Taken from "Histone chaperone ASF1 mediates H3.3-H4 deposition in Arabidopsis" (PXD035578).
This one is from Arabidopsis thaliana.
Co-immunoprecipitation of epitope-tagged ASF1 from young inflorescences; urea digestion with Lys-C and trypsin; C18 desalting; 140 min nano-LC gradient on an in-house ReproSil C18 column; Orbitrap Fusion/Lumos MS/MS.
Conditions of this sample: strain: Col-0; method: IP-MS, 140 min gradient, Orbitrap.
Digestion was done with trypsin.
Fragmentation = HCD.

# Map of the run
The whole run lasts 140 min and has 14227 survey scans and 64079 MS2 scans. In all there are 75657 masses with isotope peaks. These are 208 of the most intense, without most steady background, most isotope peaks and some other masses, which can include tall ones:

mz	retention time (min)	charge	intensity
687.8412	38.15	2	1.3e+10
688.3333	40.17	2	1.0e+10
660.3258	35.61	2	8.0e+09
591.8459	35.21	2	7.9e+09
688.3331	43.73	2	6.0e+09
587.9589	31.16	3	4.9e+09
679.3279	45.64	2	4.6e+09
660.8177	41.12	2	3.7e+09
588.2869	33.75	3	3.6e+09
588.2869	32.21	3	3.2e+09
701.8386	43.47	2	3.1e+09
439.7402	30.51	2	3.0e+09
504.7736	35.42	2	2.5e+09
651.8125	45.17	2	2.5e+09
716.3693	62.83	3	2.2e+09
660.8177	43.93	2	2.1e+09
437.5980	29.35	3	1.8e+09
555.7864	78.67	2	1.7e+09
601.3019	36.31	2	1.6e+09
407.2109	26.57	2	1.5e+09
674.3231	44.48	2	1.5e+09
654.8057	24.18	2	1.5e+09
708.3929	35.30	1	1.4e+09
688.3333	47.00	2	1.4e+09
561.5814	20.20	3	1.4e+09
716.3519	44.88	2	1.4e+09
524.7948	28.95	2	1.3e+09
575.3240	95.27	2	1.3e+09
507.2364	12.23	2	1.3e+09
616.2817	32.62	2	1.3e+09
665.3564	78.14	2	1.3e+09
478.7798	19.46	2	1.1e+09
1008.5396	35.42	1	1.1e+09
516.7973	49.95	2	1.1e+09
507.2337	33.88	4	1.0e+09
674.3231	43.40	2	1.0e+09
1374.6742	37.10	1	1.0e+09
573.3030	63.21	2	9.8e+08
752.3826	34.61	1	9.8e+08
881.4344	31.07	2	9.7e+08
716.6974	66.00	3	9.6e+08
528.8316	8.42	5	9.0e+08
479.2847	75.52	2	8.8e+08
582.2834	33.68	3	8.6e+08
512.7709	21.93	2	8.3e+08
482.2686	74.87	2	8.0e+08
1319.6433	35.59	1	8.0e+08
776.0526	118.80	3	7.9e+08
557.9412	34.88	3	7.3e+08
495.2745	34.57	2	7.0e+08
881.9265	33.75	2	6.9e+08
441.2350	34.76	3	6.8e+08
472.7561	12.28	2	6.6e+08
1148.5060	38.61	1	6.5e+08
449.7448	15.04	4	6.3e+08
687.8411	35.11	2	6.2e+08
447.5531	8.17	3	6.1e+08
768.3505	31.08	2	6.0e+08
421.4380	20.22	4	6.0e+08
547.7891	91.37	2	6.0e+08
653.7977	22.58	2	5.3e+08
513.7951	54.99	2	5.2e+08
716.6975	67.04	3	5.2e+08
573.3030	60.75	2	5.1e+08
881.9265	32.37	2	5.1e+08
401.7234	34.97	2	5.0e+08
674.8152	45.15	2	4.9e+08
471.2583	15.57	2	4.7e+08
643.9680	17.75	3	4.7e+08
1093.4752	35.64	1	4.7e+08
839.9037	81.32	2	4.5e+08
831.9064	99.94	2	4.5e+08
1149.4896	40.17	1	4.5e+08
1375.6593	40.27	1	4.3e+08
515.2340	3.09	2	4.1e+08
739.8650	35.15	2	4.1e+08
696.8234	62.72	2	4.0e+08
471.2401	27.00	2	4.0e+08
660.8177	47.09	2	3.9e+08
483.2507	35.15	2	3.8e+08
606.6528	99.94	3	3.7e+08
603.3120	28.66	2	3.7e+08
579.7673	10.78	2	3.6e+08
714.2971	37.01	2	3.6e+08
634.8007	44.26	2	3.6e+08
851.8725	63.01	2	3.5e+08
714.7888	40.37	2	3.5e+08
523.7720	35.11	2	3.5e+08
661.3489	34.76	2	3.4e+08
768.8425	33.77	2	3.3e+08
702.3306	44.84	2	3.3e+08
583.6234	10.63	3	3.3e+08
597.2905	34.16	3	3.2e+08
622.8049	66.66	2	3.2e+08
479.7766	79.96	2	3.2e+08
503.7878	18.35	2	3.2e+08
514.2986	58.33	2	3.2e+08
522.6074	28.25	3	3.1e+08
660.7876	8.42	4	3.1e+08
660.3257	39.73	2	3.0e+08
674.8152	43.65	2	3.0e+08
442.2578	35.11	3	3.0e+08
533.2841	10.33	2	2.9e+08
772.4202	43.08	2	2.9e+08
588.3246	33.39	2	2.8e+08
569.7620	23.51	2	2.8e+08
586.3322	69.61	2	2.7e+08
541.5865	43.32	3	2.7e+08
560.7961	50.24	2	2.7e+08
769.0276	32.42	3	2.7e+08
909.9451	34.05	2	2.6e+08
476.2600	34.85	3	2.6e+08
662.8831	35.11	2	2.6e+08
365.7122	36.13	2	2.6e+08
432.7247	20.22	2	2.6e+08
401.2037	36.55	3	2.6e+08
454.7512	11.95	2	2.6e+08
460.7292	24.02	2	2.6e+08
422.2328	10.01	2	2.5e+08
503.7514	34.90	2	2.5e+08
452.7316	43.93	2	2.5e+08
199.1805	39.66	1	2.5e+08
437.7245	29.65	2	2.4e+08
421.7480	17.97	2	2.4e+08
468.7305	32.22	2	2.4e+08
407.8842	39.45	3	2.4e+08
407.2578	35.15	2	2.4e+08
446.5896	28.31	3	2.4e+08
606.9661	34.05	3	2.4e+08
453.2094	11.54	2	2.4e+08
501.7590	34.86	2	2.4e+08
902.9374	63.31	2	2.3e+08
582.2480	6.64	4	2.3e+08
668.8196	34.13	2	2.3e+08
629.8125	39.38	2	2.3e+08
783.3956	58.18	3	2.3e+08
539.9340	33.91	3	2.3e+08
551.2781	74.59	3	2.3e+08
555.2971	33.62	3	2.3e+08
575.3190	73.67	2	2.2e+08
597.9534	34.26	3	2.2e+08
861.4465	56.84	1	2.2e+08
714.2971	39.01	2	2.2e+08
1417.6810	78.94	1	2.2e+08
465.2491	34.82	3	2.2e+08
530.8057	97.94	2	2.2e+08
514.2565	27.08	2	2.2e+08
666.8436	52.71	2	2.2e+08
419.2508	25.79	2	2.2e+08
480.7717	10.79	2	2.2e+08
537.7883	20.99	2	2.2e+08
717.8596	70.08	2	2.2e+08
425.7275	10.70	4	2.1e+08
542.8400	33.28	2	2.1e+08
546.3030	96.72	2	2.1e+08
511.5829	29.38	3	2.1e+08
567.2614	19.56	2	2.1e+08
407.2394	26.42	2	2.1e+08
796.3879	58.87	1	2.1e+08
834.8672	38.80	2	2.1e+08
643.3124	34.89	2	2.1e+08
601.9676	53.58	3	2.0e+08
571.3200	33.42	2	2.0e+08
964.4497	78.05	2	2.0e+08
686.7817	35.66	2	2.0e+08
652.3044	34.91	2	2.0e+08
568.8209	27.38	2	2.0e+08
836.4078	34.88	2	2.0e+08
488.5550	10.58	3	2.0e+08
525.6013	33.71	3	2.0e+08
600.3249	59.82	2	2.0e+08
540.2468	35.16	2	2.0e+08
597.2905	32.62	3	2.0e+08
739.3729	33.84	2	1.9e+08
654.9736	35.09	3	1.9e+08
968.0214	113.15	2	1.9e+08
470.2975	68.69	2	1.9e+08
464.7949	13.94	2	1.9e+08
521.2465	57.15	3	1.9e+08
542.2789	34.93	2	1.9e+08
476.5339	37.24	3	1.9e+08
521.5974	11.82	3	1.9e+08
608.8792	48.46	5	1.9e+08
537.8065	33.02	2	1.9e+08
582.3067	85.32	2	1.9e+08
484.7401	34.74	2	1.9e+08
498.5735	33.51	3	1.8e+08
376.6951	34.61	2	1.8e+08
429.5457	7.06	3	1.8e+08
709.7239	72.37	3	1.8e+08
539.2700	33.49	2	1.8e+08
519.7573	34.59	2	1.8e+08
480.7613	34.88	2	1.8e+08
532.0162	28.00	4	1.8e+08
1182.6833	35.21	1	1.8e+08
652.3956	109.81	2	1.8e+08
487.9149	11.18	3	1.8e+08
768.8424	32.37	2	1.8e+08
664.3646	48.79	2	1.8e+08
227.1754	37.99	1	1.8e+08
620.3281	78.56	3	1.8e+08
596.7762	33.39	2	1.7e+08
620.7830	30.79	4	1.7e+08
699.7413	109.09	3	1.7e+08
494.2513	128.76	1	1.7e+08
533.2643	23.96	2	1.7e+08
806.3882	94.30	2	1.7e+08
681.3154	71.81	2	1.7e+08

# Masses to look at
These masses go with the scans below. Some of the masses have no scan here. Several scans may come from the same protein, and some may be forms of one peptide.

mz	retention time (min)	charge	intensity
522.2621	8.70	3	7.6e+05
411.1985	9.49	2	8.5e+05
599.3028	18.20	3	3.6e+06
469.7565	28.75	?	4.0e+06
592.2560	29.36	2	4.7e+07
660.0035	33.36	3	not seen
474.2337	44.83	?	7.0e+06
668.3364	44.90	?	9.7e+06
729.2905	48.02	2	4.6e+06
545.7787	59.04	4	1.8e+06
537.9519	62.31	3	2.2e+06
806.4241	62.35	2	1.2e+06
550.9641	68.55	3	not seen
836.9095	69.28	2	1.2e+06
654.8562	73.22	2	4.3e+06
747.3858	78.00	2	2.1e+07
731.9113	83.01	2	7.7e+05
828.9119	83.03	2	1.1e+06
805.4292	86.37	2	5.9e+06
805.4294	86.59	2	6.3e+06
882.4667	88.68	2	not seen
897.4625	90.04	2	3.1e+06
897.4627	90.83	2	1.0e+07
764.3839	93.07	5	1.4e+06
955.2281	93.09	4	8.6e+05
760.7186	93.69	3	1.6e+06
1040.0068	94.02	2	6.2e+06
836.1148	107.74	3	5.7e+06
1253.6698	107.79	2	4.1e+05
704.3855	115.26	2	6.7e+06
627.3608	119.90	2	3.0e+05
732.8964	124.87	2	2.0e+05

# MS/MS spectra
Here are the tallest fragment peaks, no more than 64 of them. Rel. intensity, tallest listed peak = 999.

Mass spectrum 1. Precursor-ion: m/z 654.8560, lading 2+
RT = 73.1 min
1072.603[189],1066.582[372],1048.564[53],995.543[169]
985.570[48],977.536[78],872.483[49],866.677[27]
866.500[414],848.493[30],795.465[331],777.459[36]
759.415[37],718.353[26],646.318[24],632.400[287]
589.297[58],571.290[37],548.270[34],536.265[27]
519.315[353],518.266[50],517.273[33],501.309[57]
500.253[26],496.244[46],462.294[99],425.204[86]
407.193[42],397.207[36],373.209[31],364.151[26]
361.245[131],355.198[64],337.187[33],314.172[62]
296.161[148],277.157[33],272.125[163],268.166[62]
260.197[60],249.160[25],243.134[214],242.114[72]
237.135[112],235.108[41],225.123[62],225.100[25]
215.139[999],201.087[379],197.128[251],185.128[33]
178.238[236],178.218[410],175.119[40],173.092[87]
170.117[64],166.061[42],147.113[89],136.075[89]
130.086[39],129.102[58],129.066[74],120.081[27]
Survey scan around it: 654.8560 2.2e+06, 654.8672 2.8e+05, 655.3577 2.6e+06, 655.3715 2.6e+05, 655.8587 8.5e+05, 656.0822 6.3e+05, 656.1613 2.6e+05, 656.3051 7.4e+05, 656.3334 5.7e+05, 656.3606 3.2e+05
First choice: EIAEAYLGTTIK (confidence 99%)
From: Heat shock 70 kDa protein 3 (HSP70-3, O65719)
Peak annotations:
129.10	y1-18
130.09	y1-17
136.08	imm(Y)
147.11	y1
173.09	internal-AE-28
185.13	internal-IA
201.09	internal-AE
215.14	a2
225.12	b2-18
235.11	internal-AY
243.13	b2
249.16	internal-YL-28
260.20	y2
272.13	internal-AEA
277.16	internal-YL
296.16	b3-18
314.17	b3
361.25	y3
364.15	internal-EAY
373.21	internal-LGTT
425.20	b4-18
462.29	y4
496.24	b5-18
501.31	y5-18
519.32	y5
632.40	y6
777.46	y7-18
795.47	y7
848.49	y8-18
866.50	y8
977.54	y9-18
995.54	y9
1048.56	y10-18
1066.58	y10
Probably co-isolated: VHSLLLEGLGDR/2 at m/z 654.87, with y1 175.12, b2 237.14, y5 517.27, y6 646.32, y8 872.48, y9 985.57, y10 1072.60

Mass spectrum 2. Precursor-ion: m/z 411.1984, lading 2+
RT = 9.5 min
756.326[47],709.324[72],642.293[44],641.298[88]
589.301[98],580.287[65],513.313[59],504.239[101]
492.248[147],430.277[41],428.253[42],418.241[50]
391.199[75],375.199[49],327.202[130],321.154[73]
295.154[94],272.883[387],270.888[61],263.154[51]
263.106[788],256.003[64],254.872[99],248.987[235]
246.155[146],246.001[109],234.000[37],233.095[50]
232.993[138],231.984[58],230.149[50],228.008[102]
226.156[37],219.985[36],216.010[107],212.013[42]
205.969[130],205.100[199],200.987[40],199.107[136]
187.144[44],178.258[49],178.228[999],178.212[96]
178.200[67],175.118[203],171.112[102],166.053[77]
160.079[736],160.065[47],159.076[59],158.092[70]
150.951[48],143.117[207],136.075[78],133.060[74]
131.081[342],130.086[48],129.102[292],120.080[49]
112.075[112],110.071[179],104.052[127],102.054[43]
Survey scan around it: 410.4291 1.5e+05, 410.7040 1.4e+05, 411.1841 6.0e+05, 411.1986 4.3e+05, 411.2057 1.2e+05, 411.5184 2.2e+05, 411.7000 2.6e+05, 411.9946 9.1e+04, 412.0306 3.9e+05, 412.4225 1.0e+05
First choice: MTPTKPM[+15.9949] (confidence 99%)
From: Elongation factor 1-alpha 1 (A1, P0DH99)
Peak annotations:
102.05	y1-64
104.05	imm(M)
166.05	y1
199.11	y2-64
205.10	a2
233.10	b2
263.11	y2
263.15	y5-64(2+)
295.15	y5(2+)
327.20	y3-64
391.20	y3
428.25	y4-64
492.25	y4
589.30	y5

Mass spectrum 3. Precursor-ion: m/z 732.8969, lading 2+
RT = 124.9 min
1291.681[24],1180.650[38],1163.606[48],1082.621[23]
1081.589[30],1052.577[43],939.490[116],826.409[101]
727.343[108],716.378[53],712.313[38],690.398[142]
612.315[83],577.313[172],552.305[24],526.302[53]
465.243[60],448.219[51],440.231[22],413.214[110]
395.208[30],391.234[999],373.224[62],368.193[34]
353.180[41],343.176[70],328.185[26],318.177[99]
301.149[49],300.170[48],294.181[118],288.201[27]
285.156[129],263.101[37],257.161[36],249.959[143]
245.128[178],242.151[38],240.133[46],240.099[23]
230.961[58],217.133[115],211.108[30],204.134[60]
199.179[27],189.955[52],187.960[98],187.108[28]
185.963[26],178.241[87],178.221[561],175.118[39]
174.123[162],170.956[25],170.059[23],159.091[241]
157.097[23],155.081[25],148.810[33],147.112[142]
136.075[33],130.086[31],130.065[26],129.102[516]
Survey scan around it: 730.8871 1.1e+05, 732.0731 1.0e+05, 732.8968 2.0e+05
First choice: [+57.0215]-VQQLLVDFFNGK (confidence 90%)
From: Heat shock 70 kDa protein 3 (HSP70-3, O65719)
Peak annotations:
129.10	a1
130.09	y1-17
147.11	y1
157.10	b1
187.11	y2-17
204.13	y2
257.16	a2
285.16	b2
301.15	y3-17
318.18	y3
328.19	internal-LVD
395.21	b3-18
413.21	b3
448.22	y4-17
465.24	y4
526.30	b4
612.32	y5
727.34	y6
826.41	y7
939.49	y8
1052.58	y9
1163.61	y10-17
1291.68	y11-17

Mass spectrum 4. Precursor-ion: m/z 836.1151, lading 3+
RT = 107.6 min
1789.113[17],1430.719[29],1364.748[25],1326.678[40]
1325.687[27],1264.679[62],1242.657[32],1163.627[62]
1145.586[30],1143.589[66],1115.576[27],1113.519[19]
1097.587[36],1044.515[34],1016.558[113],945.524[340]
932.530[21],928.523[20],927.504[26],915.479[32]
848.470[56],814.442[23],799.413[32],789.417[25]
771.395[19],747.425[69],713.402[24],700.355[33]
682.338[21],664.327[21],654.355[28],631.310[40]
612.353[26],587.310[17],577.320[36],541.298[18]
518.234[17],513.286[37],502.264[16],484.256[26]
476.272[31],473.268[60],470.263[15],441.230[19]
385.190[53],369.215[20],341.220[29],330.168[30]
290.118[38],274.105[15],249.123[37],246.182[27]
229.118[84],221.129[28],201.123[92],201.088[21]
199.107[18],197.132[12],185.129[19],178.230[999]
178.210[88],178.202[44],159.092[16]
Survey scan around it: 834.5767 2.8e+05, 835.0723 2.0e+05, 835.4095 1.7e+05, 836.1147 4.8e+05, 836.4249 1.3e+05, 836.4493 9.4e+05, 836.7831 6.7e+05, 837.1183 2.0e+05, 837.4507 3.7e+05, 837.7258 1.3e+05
First choice: VETGMIKPGMVVTFAPTGLTTEVK (confidence 99%)
From: Elongation factor 1-alpha 1 (A1, P0DH99)
Peak annotations:
201.12	a2
229.12	b2
246.18	y2
290.12	internal-TGM
330.17	b3
369.22	internal-PTGL
385.19	internal-PGMV
470.26	internal-PTGLT
473.27	y9(2+)
476.27	y4
484.26	internal-PGMVV
518.23	b5
577.32	y5
631.31	b6
747.43	y7
848.47	y8
927.50	y9-18
945.52	y9
1016.56	y10
1044.52	b10
1143.59	b11
1163.63	y11
1242.66	b12
1264.68	y12
1325.69	b13-18
1326.68	b13-17

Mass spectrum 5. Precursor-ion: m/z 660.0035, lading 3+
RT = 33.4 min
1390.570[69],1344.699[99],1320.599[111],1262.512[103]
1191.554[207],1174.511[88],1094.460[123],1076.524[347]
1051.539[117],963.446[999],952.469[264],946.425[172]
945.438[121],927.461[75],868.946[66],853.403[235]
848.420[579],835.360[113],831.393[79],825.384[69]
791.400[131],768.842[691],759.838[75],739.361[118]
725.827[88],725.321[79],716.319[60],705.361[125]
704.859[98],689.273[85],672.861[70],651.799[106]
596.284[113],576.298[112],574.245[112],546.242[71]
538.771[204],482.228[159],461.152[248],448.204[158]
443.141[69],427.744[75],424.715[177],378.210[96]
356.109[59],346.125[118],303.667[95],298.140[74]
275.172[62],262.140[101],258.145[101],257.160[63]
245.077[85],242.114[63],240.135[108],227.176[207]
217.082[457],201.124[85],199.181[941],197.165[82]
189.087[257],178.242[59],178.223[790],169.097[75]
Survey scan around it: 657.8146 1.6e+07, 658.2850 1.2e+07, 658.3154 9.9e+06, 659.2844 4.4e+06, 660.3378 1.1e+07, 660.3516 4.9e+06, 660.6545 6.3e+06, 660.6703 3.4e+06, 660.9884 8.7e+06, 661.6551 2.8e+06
First choice: SGPAEKPM[+15.9949]IVVNYKGEDK (confidence 90%)
From: Heat shock 70 kDa protein 3 (HSP70-3, O65719)
Peak annotations:
242.11	b3
262.14	y2
448.20	y4
576.30	y5
672.86	y12-64(2+)
704.86	y12(2+)
705.36	y12(2+)+i
739.36	y6
853.40	y7
868.95	y15(2+)
927.46	b9
952.47	y8
1051.54	y9

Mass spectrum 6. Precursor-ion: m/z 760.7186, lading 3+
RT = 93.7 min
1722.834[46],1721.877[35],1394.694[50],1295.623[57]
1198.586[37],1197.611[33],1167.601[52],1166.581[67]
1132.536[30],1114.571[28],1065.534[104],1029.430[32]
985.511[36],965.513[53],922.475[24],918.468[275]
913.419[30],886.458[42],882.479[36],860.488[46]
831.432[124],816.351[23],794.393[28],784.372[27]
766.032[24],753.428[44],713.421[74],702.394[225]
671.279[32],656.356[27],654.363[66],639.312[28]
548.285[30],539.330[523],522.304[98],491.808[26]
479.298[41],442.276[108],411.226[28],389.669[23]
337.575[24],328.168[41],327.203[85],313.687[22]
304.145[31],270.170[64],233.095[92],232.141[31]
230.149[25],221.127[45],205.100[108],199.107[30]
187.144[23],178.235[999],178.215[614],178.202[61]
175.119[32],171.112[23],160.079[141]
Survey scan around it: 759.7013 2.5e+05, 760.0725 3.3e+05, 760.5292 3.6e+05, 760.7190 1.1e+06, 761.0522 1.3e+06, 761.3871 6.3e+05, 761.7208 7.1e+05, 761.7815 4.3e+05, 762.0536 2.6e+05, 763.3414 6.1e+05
First choice: MTPTKPMVVETFSEYPPLGR (confidence 99%)
From: Elongation factor 1-alpha 1 (A1, P0DH99)
Peak annotations:
171.11	internal-LG
175.12	y1
199.11	internal-TP
205.10	a2
230.15	internal-TK
232.14	y2
233.10	b2
270.17	y5(2+)
327.20	internal-PTK
328.17	internal-PMV
442.28	y4
522.30	y5-17
539.33	y5
639.31	b6-17
654.36	internal-PTKPMV
656.36	b6
702.39	y6
831.43	y7
886.46	b8
918.47	y8
985.51	b9
1065.53	y9
1114.57	b10
1166.58	y10
1197.61	b11-18
1198.59	b11-17
1295.62	y11
1394.69	y12
1721.88	y15

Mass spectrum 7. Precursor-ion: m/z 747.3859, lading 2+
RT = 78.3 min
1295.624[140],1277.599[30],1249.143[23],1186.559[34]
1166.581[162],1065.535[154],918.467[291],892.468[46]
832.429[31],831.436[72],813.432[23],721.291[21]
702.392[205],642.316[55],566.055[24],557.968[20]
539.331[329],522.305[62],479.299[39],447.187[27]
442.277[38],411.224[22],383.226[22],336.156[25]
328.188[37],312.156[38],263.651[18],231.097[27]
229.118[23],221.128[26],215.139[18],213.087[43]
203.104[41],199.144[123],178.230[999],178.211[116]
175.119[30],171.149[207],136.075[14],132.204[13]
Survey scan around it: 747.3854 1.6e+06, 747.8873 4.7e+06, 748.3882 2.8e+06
Against scan 6, this peptide measures about 786.38 Da lighter. The peaks in common include that scan's y4, y5, y6, y7, y8, y9, y10 and y11. Moved by the same mass: scan 6's b10 to 328.19 (b3 here).
First choice: VVETFSEYPPLGR (confidence 99%)
From: Elongation factor 1-alpha 1 (A1, P0DH99)
Peak annotations:
136.08	imm(Y)
171.15	a2
175.12	y1
199.14	b2
203.10	internal-ET-28
213.09	internal-ET-18
229.12	internal-VE
231.10	internal-ET
328.19	b3
336.16	internal-TFS
411.22	b4-18
442.28	y4
522.31	y5-17
539.33	y5
702.39	y6
813.43	y7-18
831.44	y7
918.47	y8
1065.54	y9
1166.58	y10
1295.62	y11

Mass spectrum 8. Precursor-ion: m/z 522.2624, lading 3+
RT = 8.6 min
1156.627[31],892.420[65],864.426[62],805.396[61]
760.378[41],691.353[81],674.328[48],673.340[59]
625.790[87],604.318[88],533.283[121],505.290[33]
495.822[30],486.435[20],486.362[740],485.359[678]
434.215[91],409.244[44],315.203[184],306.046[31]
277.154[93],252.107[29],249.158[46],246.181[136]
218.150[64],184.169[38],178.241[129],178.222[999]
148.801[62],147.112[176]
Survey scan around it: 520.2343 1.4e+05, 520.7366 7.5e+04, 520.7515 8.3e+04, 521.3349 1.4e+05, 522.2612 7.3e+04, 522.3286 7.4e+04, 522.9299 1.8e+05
First choice: [+57.0215]-RGYVASNSKDDPAK (confidence 70%)
From: Elongation factor 1-alpha 1 (A1, P0DH99), if the peptide is right
Peak annotations:
147.11	y1
218.15	y2
315.20	y3
434.22	b3
505.29	a4
533.28	b4
604.32	b5
625.79	b11(2+)
691.35	b6
760.38	y7
805.40	b7
864.43	a8
892.42	b8

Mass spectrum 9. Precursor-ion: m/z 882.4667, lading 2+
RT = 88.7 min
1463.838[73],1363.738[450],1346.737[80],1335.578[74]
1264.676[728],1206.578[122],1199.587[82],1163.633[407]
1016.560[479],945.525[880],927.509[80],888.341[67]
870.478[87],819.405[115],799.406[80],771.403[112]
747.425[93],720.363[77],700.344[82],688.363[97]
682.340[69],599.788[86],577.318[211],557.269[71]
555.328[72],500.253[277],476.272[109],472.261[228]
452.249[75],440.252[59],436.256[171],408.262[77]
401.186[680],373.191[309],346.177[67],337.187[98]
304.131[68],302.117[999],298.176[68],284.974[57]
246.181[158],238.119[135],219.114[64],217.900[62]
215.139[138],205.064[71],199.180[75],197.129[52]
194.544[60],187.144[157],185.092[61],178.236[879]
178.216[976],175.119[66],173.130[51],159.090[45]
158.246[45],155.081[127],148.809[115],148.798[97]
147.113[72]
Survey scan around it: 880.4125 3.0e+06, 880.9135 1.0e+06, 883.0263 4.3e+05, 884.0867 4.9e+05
Against scan 4, the neutral mass is about 742.40 Da lighter. Recurring here: scan 4's y2, y4, y5, y7, y9, y10, y11 and y12. Shifted by that mass: that scan's b10 to 302.12 (b3 here), b11 to 401.19 (b4 here), b12 to 500.25 (b5 here).
First choice: PGM[+15.9949]VVTFAPTGLTTEVK (confidence 98%)
From: Elongation factor 1-alpha 1 (A1, P0DH99)
Peak annotations:
147.11	y1
155.08	b2
187.14	internal-LT-28
197.13	internal-LT-18
205.06	internal-GM[+15.9949]
215.14	internal-LT
219.11	internal-FA
238.12	b3-64
246.18	y2
302.12	b3
304.13	internal-GM[+15.9949]V
337.19	b4-64
346.18	internal-M[+15.9949]VV
373.19	a4
401.19	b4
436.26	b5-64
472.26	a5
476.27	y4
500.25	b5
577.32	y5
747.43	y7
819.41	b8
927.51	y9-18
945.53	y9
1016.56	y10
1163.63	y11
1264.68	y12
1363.74	y13

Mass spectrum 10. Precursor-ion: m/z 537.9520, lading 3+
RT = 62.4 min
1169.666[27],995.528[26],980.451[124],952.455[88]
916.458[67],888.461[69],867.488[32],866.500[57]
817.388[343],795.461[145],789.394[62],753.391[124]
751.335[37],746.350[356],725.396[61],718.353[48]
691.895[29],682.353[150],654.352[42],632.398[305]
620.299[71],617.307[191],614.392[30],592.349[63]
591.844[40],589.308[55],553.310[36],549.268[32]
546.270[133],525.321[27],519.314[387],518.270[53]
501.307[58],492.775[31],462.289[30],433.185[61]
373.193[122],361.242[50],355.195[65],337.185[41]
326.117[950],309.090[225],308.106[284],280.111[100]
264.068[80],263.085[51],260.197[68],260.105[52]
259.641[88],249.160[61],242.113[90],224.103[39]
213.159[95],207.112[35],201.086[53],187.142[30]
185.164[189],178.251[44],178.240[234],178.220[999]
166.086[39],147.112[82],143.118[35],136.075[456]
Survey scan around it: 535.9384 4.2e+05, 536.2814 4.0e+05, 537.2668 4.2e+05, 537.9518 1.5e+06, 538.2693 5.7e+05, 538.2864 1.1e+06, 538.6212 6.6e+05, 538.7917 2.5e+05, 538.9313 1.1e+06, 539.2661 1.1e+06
Against scan 1, this peptide measures about 303.14 Da heavier. The peaks in common include scan 1's y1, y2, y3, y4, y5, y6, y7 and y8. Moved by the same mass: scan 1's b2 to 546.27 (b4 here), b3 to 617.31 (b5 here).
First choice: M[+15.9949]REIAEAYLGTTIK (confidence 99%)
From: Heat shock 70 kDa protein 3 (HSP70-3, O65719)
Peak annotations:
136.08	imm(Y)
147.11	y1
260.20	y2
361.24	y3
433.19	b3
462.29	y4
501.31	y5-18
519.31	y5
546.27	b4
553.31	b5-64
589.31	a5
614.39	y6-18
617.31	b5
632.40	y6
682.35	b6-64
718.35	a6
746.35	b6
753.39	b7-64
789.39	a7
795.46	y7
817.39	b7
866.50	y8
916.46	b8-64
952.46	a8
980.45	b8

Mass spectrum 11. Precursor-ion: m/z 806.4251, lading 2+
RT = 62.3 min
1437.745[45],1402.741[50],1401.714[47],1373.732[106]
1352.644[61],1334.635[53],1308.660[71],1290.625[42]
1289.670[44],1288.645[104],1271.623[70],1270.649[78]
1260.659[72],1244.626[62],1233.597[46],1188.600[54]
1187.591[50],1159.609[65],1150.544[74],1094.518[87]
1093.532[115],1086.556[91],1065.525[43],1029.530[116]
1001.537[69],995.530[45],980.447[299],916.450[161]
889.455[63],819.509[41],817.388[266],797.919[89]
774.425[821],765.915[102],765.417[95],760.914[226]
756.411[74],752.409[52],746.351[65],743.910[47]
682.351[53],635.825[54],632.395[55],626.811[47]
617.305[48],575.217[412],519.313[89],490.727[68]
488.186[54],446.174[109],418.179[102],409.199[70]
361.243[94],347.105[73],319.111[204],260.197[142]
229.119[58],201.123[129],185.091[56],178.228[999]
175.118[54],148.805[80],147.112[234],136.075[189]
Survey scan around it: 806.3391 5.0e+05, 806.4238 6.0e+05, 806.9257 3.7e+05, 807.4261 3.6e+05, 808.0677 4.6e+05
Same neutral mass as scan 10, at another charge and at about the same time. The peaks in common include scan 10's b6, b7, b8, y1, y2, y3, y5 and y6.
First choice: M[+15.9949]REIAEAYLGTTIK (confidence 99%)
From: Heat shock 70 kDa protein 3 (HSP70-3, O65719)
Peak annotations:
136.08	imm(Y)
147.11	y1
260.20	y2
361.24	y3
409.20	b7(2+)
490.73	b8(2+)
519.31	y5
617.31	b5
632.40	y6
682.35	b6-64
746.35	b6
774.43	precursor-64(2+)
817.39	b7
916.45	b8-64
980.45	b8
995.53	y9
1029.53	b9-64
1086.56	b10-64
1093.53	b9
1150.54	b10
1233.60	b11-18
1288.65	b12-64
1334.64	b12-18
1352.64	b12

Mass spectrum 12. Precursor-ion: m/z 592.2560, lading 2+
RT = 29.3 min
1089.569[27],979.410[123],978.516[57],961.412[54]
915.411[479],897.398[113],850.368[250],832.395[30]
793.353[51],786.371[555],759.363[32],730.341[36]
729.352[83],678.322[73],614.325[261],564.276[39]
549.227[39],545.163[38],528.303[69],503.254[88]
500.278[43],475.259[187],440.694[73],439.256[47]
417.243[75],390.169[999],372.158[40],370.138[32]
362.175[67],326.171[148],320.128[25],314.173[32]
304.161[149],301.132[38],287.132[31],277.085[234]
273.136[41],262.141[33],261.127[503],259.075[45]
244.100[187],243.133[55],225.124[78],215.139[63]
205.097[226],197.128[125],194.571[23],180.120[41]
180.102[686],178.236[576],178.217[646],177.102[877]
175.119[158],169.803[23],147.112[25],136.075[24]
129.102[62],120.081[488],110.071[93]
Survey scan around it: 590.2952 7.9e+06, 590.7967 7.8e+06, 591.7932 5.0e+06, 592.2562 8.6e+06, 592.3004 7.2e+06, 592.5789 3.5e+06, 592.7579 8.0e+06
First choice: GFEGDNM[+15.9949]IER (confidence 99%)
From: Elongation factor 1-alpha 1 (A1, P0DH99)
Peak annotations:
120.08	imm(F)
175.12	y1
177.10	a2
205.10	b2
287.13	y2-17
304.16	y2
372.16	internal-M[+15.9949]IE-18
390.17	internal-M[+15.9949]IE
417.24	y3
500.28	y4-64
564.28	y4
614.33	y5-64
678.32	y5
729.35	y6-64
786.37	y7-64
793.35	y6
850.37	y7
915.41	y8-64
961.41	y8-18
979.41	y8

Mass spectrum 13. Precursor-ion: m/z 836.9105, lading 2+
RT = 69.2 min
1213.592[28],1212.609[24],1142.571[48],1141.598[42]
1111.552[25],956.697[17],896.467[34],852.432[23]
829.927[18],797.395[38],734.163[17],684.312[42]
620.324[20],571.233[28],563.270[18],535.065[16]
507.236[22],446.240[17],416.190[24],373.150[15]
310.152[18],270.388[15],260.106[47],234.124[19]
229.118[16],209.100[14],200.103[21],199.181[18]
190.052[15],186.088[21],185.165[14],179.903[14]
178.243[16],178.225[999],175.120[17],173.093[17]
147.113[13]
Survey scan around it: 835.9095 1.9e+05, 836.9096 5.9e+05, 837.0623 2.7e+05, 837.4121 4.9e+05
First choice: GAANFTSQVIIM[+15.9949]NHPG (confidence 90%)
From: Elongation factor 1-alpha 1 (A1, P0DH99)
Peak annotations:
173.09	y2
200.10	b3
310.15	y3
571.23	y5
684.31	y6
797.40	y7
896.47	y8
1111.55	y10
1212.61	y11

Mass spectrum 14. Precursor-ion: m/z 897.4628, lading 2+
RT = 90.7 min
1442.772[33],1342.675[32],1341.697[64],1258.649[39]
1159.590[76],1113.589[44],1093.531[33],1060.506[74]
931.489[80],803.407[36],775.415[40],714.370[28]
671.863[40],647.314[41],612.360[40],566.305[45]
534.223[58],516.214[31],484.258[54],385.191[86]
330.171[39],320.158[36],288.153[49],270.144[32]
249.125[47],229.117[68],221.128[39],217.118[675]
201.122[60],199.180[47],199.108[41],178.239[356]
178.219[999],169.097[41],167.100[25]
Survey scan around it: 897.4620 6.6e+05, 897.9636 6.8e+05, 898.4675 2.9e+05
First choice: VETGM[+15.9949]IKPGMVVTFAPT (confidence 99%)
From: Elongation factor 1-alpha 1 (A1, P0DH99)
Peak annotations:
169.10	internal-AP
199.11	y2-18
201.12	a2
217.12	y2
221.13	internal-TF-28
229.12	b2
249.13	internal-TF
270.14	y3-18
288.15	y3
320.16	internal-TFA
330.17	b3
385.19	internal-PGMV
484.26	internal-PGMVV
516.21	b5-18
534.22	b5
647.31	b6
775.42	b7
1060.51	b10
1159.59	b11
1258.65	b12
1341.70	b13-18
1342.68	b13-17
1442.77	b14-64

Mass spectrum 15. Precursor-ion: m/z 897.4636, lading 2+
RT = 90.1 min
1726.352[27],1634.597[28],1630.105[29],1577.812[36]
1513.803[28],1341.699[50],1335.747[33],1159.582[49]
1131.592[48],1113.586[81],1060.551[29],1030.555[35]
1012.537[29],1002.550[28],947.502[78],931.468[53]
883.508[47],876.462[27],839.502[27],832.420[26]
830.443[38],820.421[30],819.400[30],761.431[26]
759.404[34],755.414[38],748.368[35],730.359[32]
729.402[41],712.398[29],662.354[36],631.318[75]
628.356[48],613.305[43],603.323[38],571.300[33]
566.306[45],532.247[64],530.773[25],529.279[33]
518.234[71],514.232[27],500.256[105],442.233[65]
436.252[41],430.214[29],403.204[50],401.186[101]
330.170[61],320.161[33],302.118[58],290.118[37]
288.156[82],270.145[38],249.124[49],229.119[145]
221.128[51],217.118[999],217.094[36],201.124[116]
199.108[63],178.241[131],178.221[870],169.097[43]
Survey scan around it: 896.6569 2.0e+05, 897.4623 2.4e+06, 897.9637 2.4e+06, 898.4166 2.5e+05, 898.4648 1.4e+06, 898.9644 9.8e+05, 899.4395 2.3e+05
The same precursor as scan 14. A modification may sit on another residue here, which would move the fragments between the two sites. The peaks in common include that scan's b2, b3, b11, y2 and y3.
First choice: VETGMIKPGM[+15.9949]VVTFAPT (confidence 95%)
From: Elongation factor 1-alpha 1 (A1, P0DH99)
Peak annotations:
199.11	y2-18
201.12	a2
217.12	y2
229.12	b2
270.15	y3-18
288.16	y3
290.12	internal-TGM
302.12	internal-PGM[+15.9949]
320.16	internal-TFA
330.17	b3
401.19	internal-PGM[+15.9949]V
403.20	internal-TGMI
430.21	internal-KPGM[+15.9949]
500.26	internal-PGM[+15.9949]VV
518.23	b5
571.30	b11-18(2+)
603.32	a6
613.31	b6-18
631.32	b6
759.40	b7
1131.59	a11
1159.58	b11
1341.70	b13-18
1513.80	b15-64
1577.81	b15

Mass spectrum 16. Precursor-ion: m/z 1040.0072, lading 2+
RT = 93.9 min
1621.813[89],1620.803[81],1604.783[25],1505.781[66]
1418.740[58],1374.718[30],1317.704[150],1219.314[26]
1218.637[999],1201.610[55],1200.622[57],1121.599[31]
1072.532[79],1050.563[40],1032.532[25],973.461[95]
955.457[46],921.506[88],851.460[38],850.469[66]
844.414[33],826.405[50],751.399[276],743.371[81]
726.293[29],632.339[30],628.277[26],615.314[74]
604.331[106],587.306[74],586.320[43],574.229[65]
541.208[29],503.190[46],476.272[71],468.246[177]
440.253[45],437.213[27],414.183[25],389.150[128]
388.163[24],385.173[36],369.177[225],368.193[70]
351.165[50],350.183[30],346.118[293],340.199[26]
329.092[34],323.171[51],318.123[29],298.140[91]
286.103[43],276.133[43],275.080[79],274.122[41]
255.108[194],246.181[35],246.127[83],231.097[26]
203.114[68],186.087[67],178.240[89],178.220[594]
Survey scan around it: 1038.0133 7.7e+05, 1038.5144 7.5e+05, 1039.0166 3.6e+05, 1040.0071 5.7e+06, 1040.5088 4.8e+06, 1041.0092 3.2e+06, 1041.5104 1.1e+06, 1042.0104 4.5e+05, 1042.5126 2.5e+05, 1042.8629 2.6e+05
First choice: ANC[+57.0215]IDSTVPAEAVFQTEVK (confidence 99%)
From: rRNA 2'-O-methyltransferase fibrillarin 2 (FIB2, Q94AH9)
Peak annotations:
186.09	b2
231.10	internal-TE
246.13	internal-C[+57.0215]I-28
246.18	y2
274.12	internal-C[+57.0215]I
275.08	internal-NC[+57.0215]
276.13	internal-FQ
298.14	internal-PAE
318.12	a3
329.09	b3-17
346.12	b3
369.18	internal-PAEA
388.16	internal-NC[+57.0215]I
389.15	internal-C[+57.0215]ID
468.25	internal-PAEAV
476.27	y4
503.19	internal-NC[+57.0215]ID
574.23	b5
586.32	y5-18
587.31	y5-17
604.33	y5
615.31	internal-PAEAVF
751.40	y6
850.47	y7
921.51	y8
1032.53	y9-18
1200.62	y11-18
1201.61	y11-17
1218.64	y11
1317.70	y12
1418.74	y13
1505.78	y14
1620.80	y15
1621.81	y15+i

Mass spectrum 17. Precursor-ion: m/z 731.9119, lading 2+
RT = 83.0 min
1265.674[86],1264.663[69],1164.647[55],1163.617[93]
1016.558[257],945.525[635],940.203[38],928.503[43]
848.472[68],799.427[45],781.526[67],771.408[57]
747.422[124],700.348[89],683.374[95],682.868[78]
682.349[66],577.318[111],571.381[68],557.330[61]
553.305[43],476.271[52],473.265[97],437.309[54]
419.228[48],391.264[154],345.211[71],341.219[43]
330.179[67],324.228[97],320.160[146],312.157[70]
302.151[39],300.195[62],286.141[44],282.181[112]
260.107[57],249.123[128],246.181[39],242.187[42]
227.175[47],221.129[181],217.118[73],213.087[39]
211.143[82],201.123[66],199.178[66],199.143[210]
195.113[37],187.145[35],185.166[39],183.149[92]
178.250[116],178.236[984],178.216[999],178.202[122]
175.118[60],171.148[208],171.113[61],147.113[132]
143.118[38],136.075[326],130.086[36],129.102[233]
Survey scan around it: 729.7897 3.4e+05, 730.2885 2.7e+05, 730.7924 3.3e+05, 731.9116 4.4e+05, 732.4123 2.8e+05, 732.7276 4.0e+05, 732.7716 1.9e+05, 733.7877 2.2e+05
Compared with scan 4, the neutral mass is about 1043.51 Da lighter. Recurring here: scan 4's y2, y4, y5, y7, y8, y9, y9(2+) and y10. Shifted by that mass: scan 4's b12 to 199.14 (b2 here).
First choice: VVTFAPTGLTTEVK (confidence 99%)
From: Elongation factor 1-alpha 1 (A1, P0DH99)
Peak annotations:
129.10	y1-18
130.09	y1-17
147.11	y1
171.15	a2
199.14	b2
246.18	y2
282.18	b3-18
300.20	b3
302.15	internal-TFA-18
320.16	internal-TFA
419.23	internal-VTFA
473.27	y9(2+)
476.27	y4
577.32	y5
747.42	y7
848.47	y8
928.50	y9-17
945.53	y9
1016.56	y10

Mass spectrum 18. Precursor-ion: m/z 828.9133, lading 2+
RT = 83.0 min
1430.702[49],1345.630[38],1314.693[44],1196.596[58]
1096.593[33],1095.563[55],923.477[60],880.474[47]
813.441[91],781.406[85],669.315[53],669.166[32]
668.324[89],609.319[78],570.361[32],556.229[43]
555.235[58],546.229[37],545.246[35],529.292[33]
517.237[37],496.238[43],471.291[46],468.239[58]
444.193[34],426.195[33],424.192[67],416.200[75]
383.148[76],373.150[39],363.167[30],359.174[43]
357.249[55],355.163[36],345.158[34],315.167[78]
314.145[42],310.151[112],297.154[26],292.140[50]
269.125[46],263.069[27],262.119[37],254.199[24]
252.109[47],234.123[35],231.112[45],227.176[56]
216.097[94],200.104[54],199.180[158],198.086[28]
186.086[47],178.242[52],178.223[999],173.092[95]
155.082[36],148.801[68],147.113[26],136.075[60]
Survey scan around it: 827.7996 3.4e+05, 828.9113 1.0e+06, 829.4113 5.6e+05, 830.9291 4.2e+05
Compared with scan 13, this peptide measures about 15.99 Da lighter. The peaks in common include scan 13's b3, y2 and y3. Shifted by that mass: that scan's y5 to 555.24, y6 to 668.32, y7 to 781.41, y8 to 880.47, y10 to 1095.56.
First choice: GAANFTSQVIIMNHPG (confidence 99%)
From: Elongation factor 1-alpha 1 (A1, P0DH99)
Peak annotations:
155.08	y2-18
173.09	y2
200.10	b3
292.14	y3-18
297.15	internal-SQV-18
310.15	y3
314.15	b4
315.17	internal-SQV
345.16	internal-NFT-18
359.17	internal-IMN
363.17	internal-NFT
383.15	internal-MNH
424.19	y4
444.19	b5-17
555.24	y5
668.32	y6
781.41	y7
880.47	y8
1095.56	y10
1196.60	y11

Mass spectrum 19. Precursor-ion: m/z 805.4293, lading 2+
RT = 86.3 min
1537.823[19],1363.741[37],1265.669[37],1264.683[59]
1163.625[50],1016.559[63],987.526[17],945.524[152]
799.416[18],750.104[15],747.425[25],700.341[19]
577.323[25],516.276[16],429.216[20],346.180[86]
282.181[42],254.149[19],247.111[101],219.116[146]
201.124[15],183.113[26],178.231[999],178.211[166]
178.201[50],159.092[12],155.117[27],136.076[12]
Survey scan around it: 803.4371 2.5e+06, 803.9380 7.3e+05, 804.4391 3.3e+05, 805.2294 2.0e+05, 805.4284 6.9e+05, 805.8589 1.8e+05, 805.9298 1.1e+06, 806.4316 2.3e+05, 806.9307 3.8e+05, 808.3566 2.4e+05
Against scan 9, this peptide measures about 154.07 Da lighter. The peaks in common include scan 9's y5, y7, y9, y10, y11, y12 and y13. Shifted by that mass: that scan's b4 to 247.11 (b2 here), b5 to 346.18 (b3 here).
First choice: M[+15.9949]VVTFAPTGLTTEVK (confidence 99%)
From: Elongation factor 1-alpha 1 (A1, P0DH99)
Peak annotations:
183.11	b2-64
219.12	a2
247.11	b2
282.18	b3-64
346.18	b3
429.22	b4-18
577.32	y5
747.43	y7
945.52	y9
1016.56	y10
1163.63	y11
1264.68	y12
1363.74	y13

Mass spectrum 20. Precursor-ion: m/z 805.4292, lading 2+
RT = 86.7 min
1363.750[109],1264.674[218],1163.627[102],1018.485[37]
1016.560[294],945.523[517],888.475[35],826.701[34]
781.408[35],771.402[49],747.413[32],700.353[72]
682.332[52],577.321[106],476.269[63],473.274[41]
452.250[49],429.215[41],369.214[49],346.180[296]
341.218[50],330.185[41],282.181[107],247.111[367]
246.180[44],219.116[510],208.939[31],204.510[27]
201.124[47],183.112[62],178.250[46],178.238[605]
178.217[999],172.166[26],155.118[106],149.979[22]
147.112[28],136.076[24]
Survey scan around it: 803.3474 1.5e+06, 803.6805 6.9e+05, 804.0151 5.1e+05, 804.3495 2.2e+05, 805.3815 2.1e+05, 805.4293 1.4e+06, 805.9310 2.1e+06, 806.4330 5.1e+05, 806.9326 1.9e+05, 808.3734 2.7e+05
Same precursor as scan 19 and at about the same time. Shared peaks include that scan's b3, y5, y7, y9, y10, y11, y12 and y13.
First choice: M[+15.9949]VVTFAPTGLTTEVK (confidence 99%)
From: Elongation factor 1-alpha 1 (A1, P0DH99)
Peak annotations:
147.11	y1
183.11	b2-64
201.12	internal-VT
219.12	a2
246.18	y2
247.11	b2
282.18	b3-64
346.18	b3
369.21	internal-PTGL
429.22	b4-18
473.27	y9(2+)
476.27	y4
577.32	y5
747.41	y7
945.52	y9
1016.56	y10
1163.63	y11
1264.67	y12
1363.75	y13

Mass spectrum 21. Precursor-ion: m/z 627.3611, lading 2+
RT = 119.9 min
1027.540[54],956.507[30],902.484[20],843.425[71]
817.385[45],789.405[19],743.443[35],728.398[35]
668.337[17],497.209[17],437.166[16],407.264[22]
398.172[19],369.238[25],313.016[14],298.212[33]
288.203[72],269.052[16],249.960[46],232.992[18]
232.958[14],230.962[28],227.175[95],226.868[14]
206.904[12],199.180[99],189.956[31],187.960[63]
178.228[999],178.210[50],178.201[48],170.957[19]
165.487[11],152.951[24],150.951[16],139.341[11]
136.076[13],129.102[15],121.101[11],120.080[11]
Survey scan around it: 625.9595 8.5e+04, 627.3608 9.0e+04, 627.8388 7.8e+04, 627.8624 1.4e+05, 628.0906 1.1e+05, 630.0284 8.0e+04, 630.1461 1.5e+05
First choice: ILALN[+0.9840]ASYFLK (confidence 99%)
From: rRNA 2'-O-methyltransferase fibrillarin 2 (FIB2, Q94AH9)
Peak annotations:
120.08	imm(F)
129.10	y1-18
136.08	imm(Y)
199.18	a2
227.18	b2
298.21	b3
398.17	internal-SYF
407.26	y3
437.17	internal-N[+0.9840]ASY
728.40	y6
843.43	y7
956.51	y8
1027.54	y9

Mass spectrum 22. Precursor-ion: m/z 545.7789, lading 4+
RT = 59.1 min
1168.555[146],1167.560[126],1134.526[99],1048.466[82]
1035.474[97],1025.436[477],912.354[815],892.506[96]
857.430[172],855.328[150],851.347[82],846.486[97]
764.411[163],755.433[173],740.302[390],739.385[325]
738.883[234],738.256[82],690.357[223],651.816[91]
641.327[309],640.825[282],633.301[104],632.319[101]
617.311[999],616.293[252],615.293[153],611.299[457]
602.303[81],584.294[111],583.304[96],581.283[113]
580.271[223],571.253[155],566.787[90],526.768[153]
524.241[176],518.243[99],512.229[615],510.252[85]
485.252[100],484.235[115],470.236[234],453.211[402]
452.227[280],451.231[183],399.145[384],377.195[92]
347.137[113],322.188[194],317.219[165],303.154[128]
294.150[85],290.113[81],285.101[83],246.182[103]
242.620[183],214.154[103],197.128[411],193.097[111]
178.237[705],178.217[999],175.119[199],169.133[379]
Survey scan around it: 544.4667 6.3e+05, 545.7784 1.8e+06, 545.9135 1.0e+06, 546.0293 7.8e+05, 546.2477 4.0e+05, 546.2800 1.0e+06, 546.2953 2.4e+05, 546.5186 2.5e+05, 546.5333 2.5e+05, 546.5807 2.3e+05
First choice: QIGNGYAPVLDC[+57.0215]HTSHIAVK (confidence 99%)
From: Elongation factor 1-alpha 1 (A1, P0DH99)
Peak annotations:
214.15	a2
246.18	y2
317.22	y3
322.19	internal-HIA
399.15	internal-C[+57.0215]HT
452.23	b5-18
453.21	b5-17
470.24	b5
526.77	y9(2+)
615.29	b6-18
633.30	b6
640.83	y11(2+)
641.33	y11(2+)+i
690.36	y12(2+)
738.88	y13(2+)
739.39	y13(2+)+i
892.51	y8
1167.56	y10
1168.56	y10+i

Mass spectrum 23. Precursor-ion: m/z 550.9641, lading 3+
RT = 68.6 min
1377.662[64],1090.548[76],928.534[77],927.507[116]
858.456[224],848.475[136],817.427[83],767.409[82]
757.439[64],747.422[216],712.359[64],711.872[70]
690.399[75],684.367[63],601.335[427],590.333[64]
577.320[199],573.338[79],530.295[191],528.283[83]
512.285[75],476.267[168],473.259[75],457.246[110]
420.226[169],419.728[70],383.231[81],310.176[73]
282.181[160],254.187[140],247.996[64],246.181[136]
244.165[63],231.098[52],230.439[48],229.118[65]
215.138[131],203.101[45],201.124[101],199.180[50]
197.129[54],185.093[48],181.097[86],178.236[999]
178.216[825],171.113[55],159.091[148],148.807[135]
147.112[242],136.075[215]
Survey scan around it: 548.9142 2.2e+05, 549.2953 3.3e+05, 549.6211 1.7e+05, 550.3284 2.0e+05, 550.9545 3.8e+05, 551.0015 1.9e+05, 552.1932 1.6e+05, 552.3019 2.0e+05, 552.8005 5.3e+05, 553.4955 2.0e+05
Against scan 17, this peptide measures about 188.06 Da heavier. The peaks in common include scan 17's y1, y2, y4, y5, y7, y8 and y9(2+).
First choice: GMVVTFAPTGLTTEVK (confidence 99%)
From: Elongation factor 1-alpha 1 (A1, P0DH99)
Peak annotations:
147.11	y1
246.18	y2
473.26	y9(2+)
476.27	y4
577.32	y5
690.40	y6
747.42	y7
848.48	y8
927.51	y9-18

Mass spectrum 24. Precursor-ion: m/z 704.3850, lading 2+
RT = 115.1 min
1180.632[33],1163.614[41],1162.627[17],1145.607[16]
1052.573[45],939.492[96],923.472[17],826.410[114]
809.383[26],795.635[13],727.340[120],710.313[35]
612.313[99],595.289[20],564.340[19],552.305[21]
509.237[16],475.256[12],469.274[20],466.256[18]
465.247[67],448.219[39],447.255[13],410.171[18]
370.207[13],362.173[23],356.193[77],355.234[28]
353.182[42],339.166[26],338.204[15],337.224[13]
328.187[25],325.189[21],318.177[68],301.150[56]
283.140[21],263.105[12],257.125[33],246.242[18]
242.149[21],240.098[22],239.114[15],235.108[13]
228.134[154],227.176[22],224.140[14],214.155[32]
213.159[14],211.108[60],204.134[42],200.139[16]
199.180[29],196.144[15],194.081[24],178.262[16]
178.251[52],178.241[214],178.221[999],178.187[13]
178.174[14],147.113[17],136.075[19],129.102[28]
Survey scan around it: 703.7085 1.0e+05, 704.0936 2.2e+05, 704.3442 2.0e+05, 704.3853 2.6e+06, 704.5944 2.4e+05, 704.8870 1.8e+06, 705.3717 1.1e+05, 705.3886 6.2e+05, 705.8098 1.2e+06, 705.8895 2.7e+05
Against scan 3, the neutral mass is about 57.02 Da lighter. Shared peaks include that scan's y2, y3, y4, y5, y6, y7, y8 and y9. Moved by the same mass: scan 3's b2 to 228.13, b3 to 356.19, b4 to 469.27.
First choice: VQQLLVDFFNGK (confidence 99%)
From: Heat shock 70 kDa protein 3 (HSP70-3, O65719)
Peak annotations:
129.10	y1-18
147.11	y1
200.14	a2
204.13	y2
211.11	b2-17
228.13	b2
301.15	y3-17
318.18	y3
328.19	internal-LVD
339.17	b3-17
355.23	internal-QLL
356.19	b3
362.17	internal-VDF
370.21	internal-QQL
410.17	internal-DFF
448.22	y4-17
465.25	y4
469.27	b4
475.26	internal-LVDF
509.24	internal-VDFF
595.29	y5-17
612.31	y5
710.31	y6-17
727.34	y6
809.38	y7-17
826.41	y7
939.49	y8
1052.57	y9
1162.63	y10-18
1163.61	y10-17
1180.63	y10

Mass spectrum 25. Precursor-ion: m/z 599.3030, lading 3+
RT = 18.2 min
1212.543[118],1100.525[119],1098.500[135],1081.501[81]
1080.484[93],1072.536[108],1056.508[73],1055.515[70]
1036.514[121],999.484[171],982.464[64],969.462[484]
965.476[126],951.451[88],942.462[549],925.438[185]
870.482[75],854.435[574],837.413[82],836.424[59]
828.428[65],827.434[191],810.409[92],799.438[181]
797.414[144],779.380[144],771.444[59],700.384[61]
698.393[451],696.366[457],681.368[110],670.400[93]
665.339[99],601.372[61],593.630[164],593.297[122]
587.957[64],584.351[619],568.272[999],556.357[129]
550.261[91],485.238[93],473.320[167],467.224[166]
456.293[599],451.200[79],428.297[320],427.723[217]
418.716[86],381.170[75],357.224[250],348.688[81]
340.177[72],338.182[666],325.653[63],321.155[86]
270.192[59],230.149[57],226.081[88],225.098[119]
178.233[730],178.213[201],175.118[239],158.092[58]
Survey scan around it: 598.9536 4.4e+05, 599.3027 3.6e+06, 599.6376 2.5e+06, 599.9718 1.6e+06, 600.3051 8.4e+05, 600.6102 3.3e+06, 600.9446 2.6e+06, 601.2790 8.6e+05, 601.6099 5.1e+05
First choice: RISVQNEDGTKTEYR (confidence 99%)
From: rRNA 2'-O-methyltransferase fibrillarin 2 (FIB2, Q94AH9)
Peak annotations:
158.09	y1-17
175.12	y1
230.15	internal-TK
270.19	b2
321.16	y2-17
338.18	y2
340.18	y5-17(2+)
348.69	y5(2+)
357.22	b3
418.72	y7-18(2+)
427.72	y7(2+)
428.30	a4
456.29	b4
467.22	y3
485.24	y8(2+)
550.26	y4-18
556.36	a5
568.27	y4
584.35	b5
593.30	precursor-18(3+)
593.63	precursor-17(3+)
665.34	b12(2+)
670.40	a6
681.37	b6-17
696.37	y5
698.39	b6
797.41	y6
799.44	a7
810.41	b7-17
827.43	b7
836.42	y7-18
837.41	y7-17
854.44	y7
925.44	b8-17
942.46	b8
951.45	y8-18
969.46	y8
982.46	b9-17
999.48	b9
1072.54	a10
1098.50	y9
1100.53	b10
1212.54	y10

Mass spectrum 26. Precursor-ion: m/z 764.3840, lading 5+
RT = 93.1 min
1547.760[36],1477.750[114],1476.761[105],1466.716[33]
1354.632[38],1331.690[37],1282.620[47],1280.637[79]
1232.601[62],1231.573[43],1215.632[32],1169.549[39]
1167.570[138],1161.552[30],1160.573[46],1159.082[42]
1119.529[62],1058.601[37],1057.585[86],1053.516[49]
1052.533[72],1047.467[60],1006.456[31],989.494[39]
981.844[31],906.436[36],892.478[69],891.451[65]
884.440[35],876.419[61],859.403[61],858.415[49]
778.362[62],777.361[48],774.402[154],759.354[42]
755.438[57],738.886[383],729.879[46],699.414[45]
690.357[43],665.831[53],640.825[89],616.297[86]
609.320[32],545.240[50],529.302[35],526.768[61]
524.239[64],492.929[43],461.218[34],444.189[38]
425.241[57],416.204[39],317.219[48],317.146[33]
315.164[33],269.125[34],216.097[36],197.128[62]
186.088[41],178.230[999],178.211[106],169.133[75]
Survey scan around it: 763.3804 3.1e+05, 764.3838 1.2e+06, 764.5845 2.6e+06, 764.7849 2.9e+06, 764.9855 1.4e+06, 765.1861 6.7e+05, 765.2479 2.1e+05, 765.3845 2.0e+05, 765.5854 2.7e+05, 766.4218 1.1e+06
Relative to scan 22, the neutral mass is about 1637.80 Da heavier. Shared peaks include that scan's y3, y9(2+), y10, y11(2+), y12(2+) and y13(2+).
First choice: GAANFTSQVIIMNHPGQIGNGYAPVLDC[+57.0215]HTSHIAVK (confidence 90%)
From: Elongation factor 1-alpha 1 (A1, P0DH99)
Peak annotations:
315.16	internal-SQV
317.15	internal-TSQ
317.22	y3
425.24	internal-PVLD
444.19	b5-17
461.22	b5
492.93	y13(3+)
526.77	y9(2+)
545.24	b6-17
640.83	y11(2+)
690.36	y12(2+)
729.88	y13-18(2+)
738.89	y13(2+)
755.44	y7
759.35	b8-18
774.40	y14(2+)
777.36	b8
858.42	b9-18
859.40	b9-17
876.42	b9
884.44	y16(2+)
989.49	b10
1052.53	y9
1159.08	y22-17(2+)
1167.57	y10
1215.63	b12-18
1280.64	y11
1466.72	b14-18
1476.76	y13

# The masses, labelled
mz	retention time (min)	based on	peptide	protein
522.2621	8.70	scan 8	[+57.0215]-RGYVASNSKDDPAK (uncertain)	A1, if the peptide is right
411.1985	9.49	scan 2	MTPTKPM[+15.9949]	A1
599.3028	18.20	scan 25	RISVQNEDGTKTEYR	FIB2
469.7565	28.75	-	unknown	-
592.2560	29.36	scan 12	GFEGDNM[+15.9949]IER	A1
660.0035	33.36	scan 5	SGPAEKPM[+15.9949]IVVNYKGEDK	HSP70-3
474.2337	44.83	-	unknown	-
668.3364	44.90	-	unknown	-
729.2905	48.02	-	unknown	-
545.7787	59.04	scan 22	QIGNGYAPVLDC[+57.0215]HTSHIAVK	A1
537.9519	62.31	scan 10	M[+15.9949]REIAEAYLGTTIK	HSP70-3
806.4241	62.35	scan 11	M[+15.9949]REIAEAYLGTTIK	HSP70-3
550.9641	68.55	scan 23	GMVVTFAPTGLTTEVK	A1
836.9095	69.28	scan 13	GAANFTSQVIIM[+15.9949]NHPG	A1
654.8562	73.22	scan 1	EIAEAYLGTTIK	HSP70-3
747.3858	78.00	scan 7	VVETFSEYPPLGR	A1
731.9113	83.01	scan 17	VVTFAPTGLTTEVK	A1
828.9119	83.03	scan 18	GAANFTSQVIIMNHPG	A1
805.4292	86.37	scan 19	M[+15.9949]VVTFAPTGLTTEVK	A1
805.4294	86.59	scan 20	M[+15.9949]VVTFAPTGLTTEVK	A1
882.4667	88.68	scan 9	PGM[+15.9949]VVTFAPTGLTTEVK	A1
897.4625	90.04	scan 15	VETGMIKPGM[+15.9949]VVTFAPT	A1
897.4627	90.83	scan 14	VETGM[+15.9949]IKPGMVVTFAPT	A1
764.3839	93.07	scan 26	GAANFTSQVIIMNHPGQIGNGYAPVLDC[+57.0215]HTSHIAVK	A1
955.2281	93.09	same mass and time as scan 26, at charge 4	GAANFTSQVIIMNHPGQIGNGYAPVLDC[+57.0215]HTSHIAVK	A1
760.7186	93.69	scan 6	MTPTKPMVVETFSEYPPLGR	A1
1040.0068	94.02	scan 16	ANC[+57.0215]IDSTVPAEAVFQTEVK	FIB2
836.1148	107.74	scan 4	VETGMIKPGMVVTFAPTGLTTEVK	A1
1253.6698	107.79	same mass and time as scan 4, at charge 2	VETGMIKPGMVVTFAPTGLTTEVK	A1
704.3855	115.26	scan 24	VQQLLVDFFNGK	HSP70-3
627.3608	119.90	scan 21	ILALN[+0.9840]ASYFLK	FIB2
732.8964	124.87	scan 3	[+57.0215]-VQQLLVDFFNGK	HSP70-3

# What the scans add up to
- Scans 1, 3, 5, 10, 11 and 24: 4 peptides of Heat shock 70 kDa protein 3 (HSP70-3, O65719). These scans cover residues 99-116, 131-144 and 352-363 of its 649 residues.
- Scans 2, 4, 6, 7, 9, 12, 13, 14, 15, 17, 18, 19, 20, 22, 23 and 26: 13 peptides of Elongation factor 1-alpha 1 (A1, P0DH99). These scans cover residues 195-204, 255-278, 324-359 and 392-411 of its 449 residues. Scan 8 may belong here too.
- Scans 16, 21 and 25: 3 peptides of rRNA 2'-O-methyltransferase fibrillarin 2 (FIB2, Q94AH9). These scans cover residues 116-130, 240-250 and 261-279 of its 320 residues.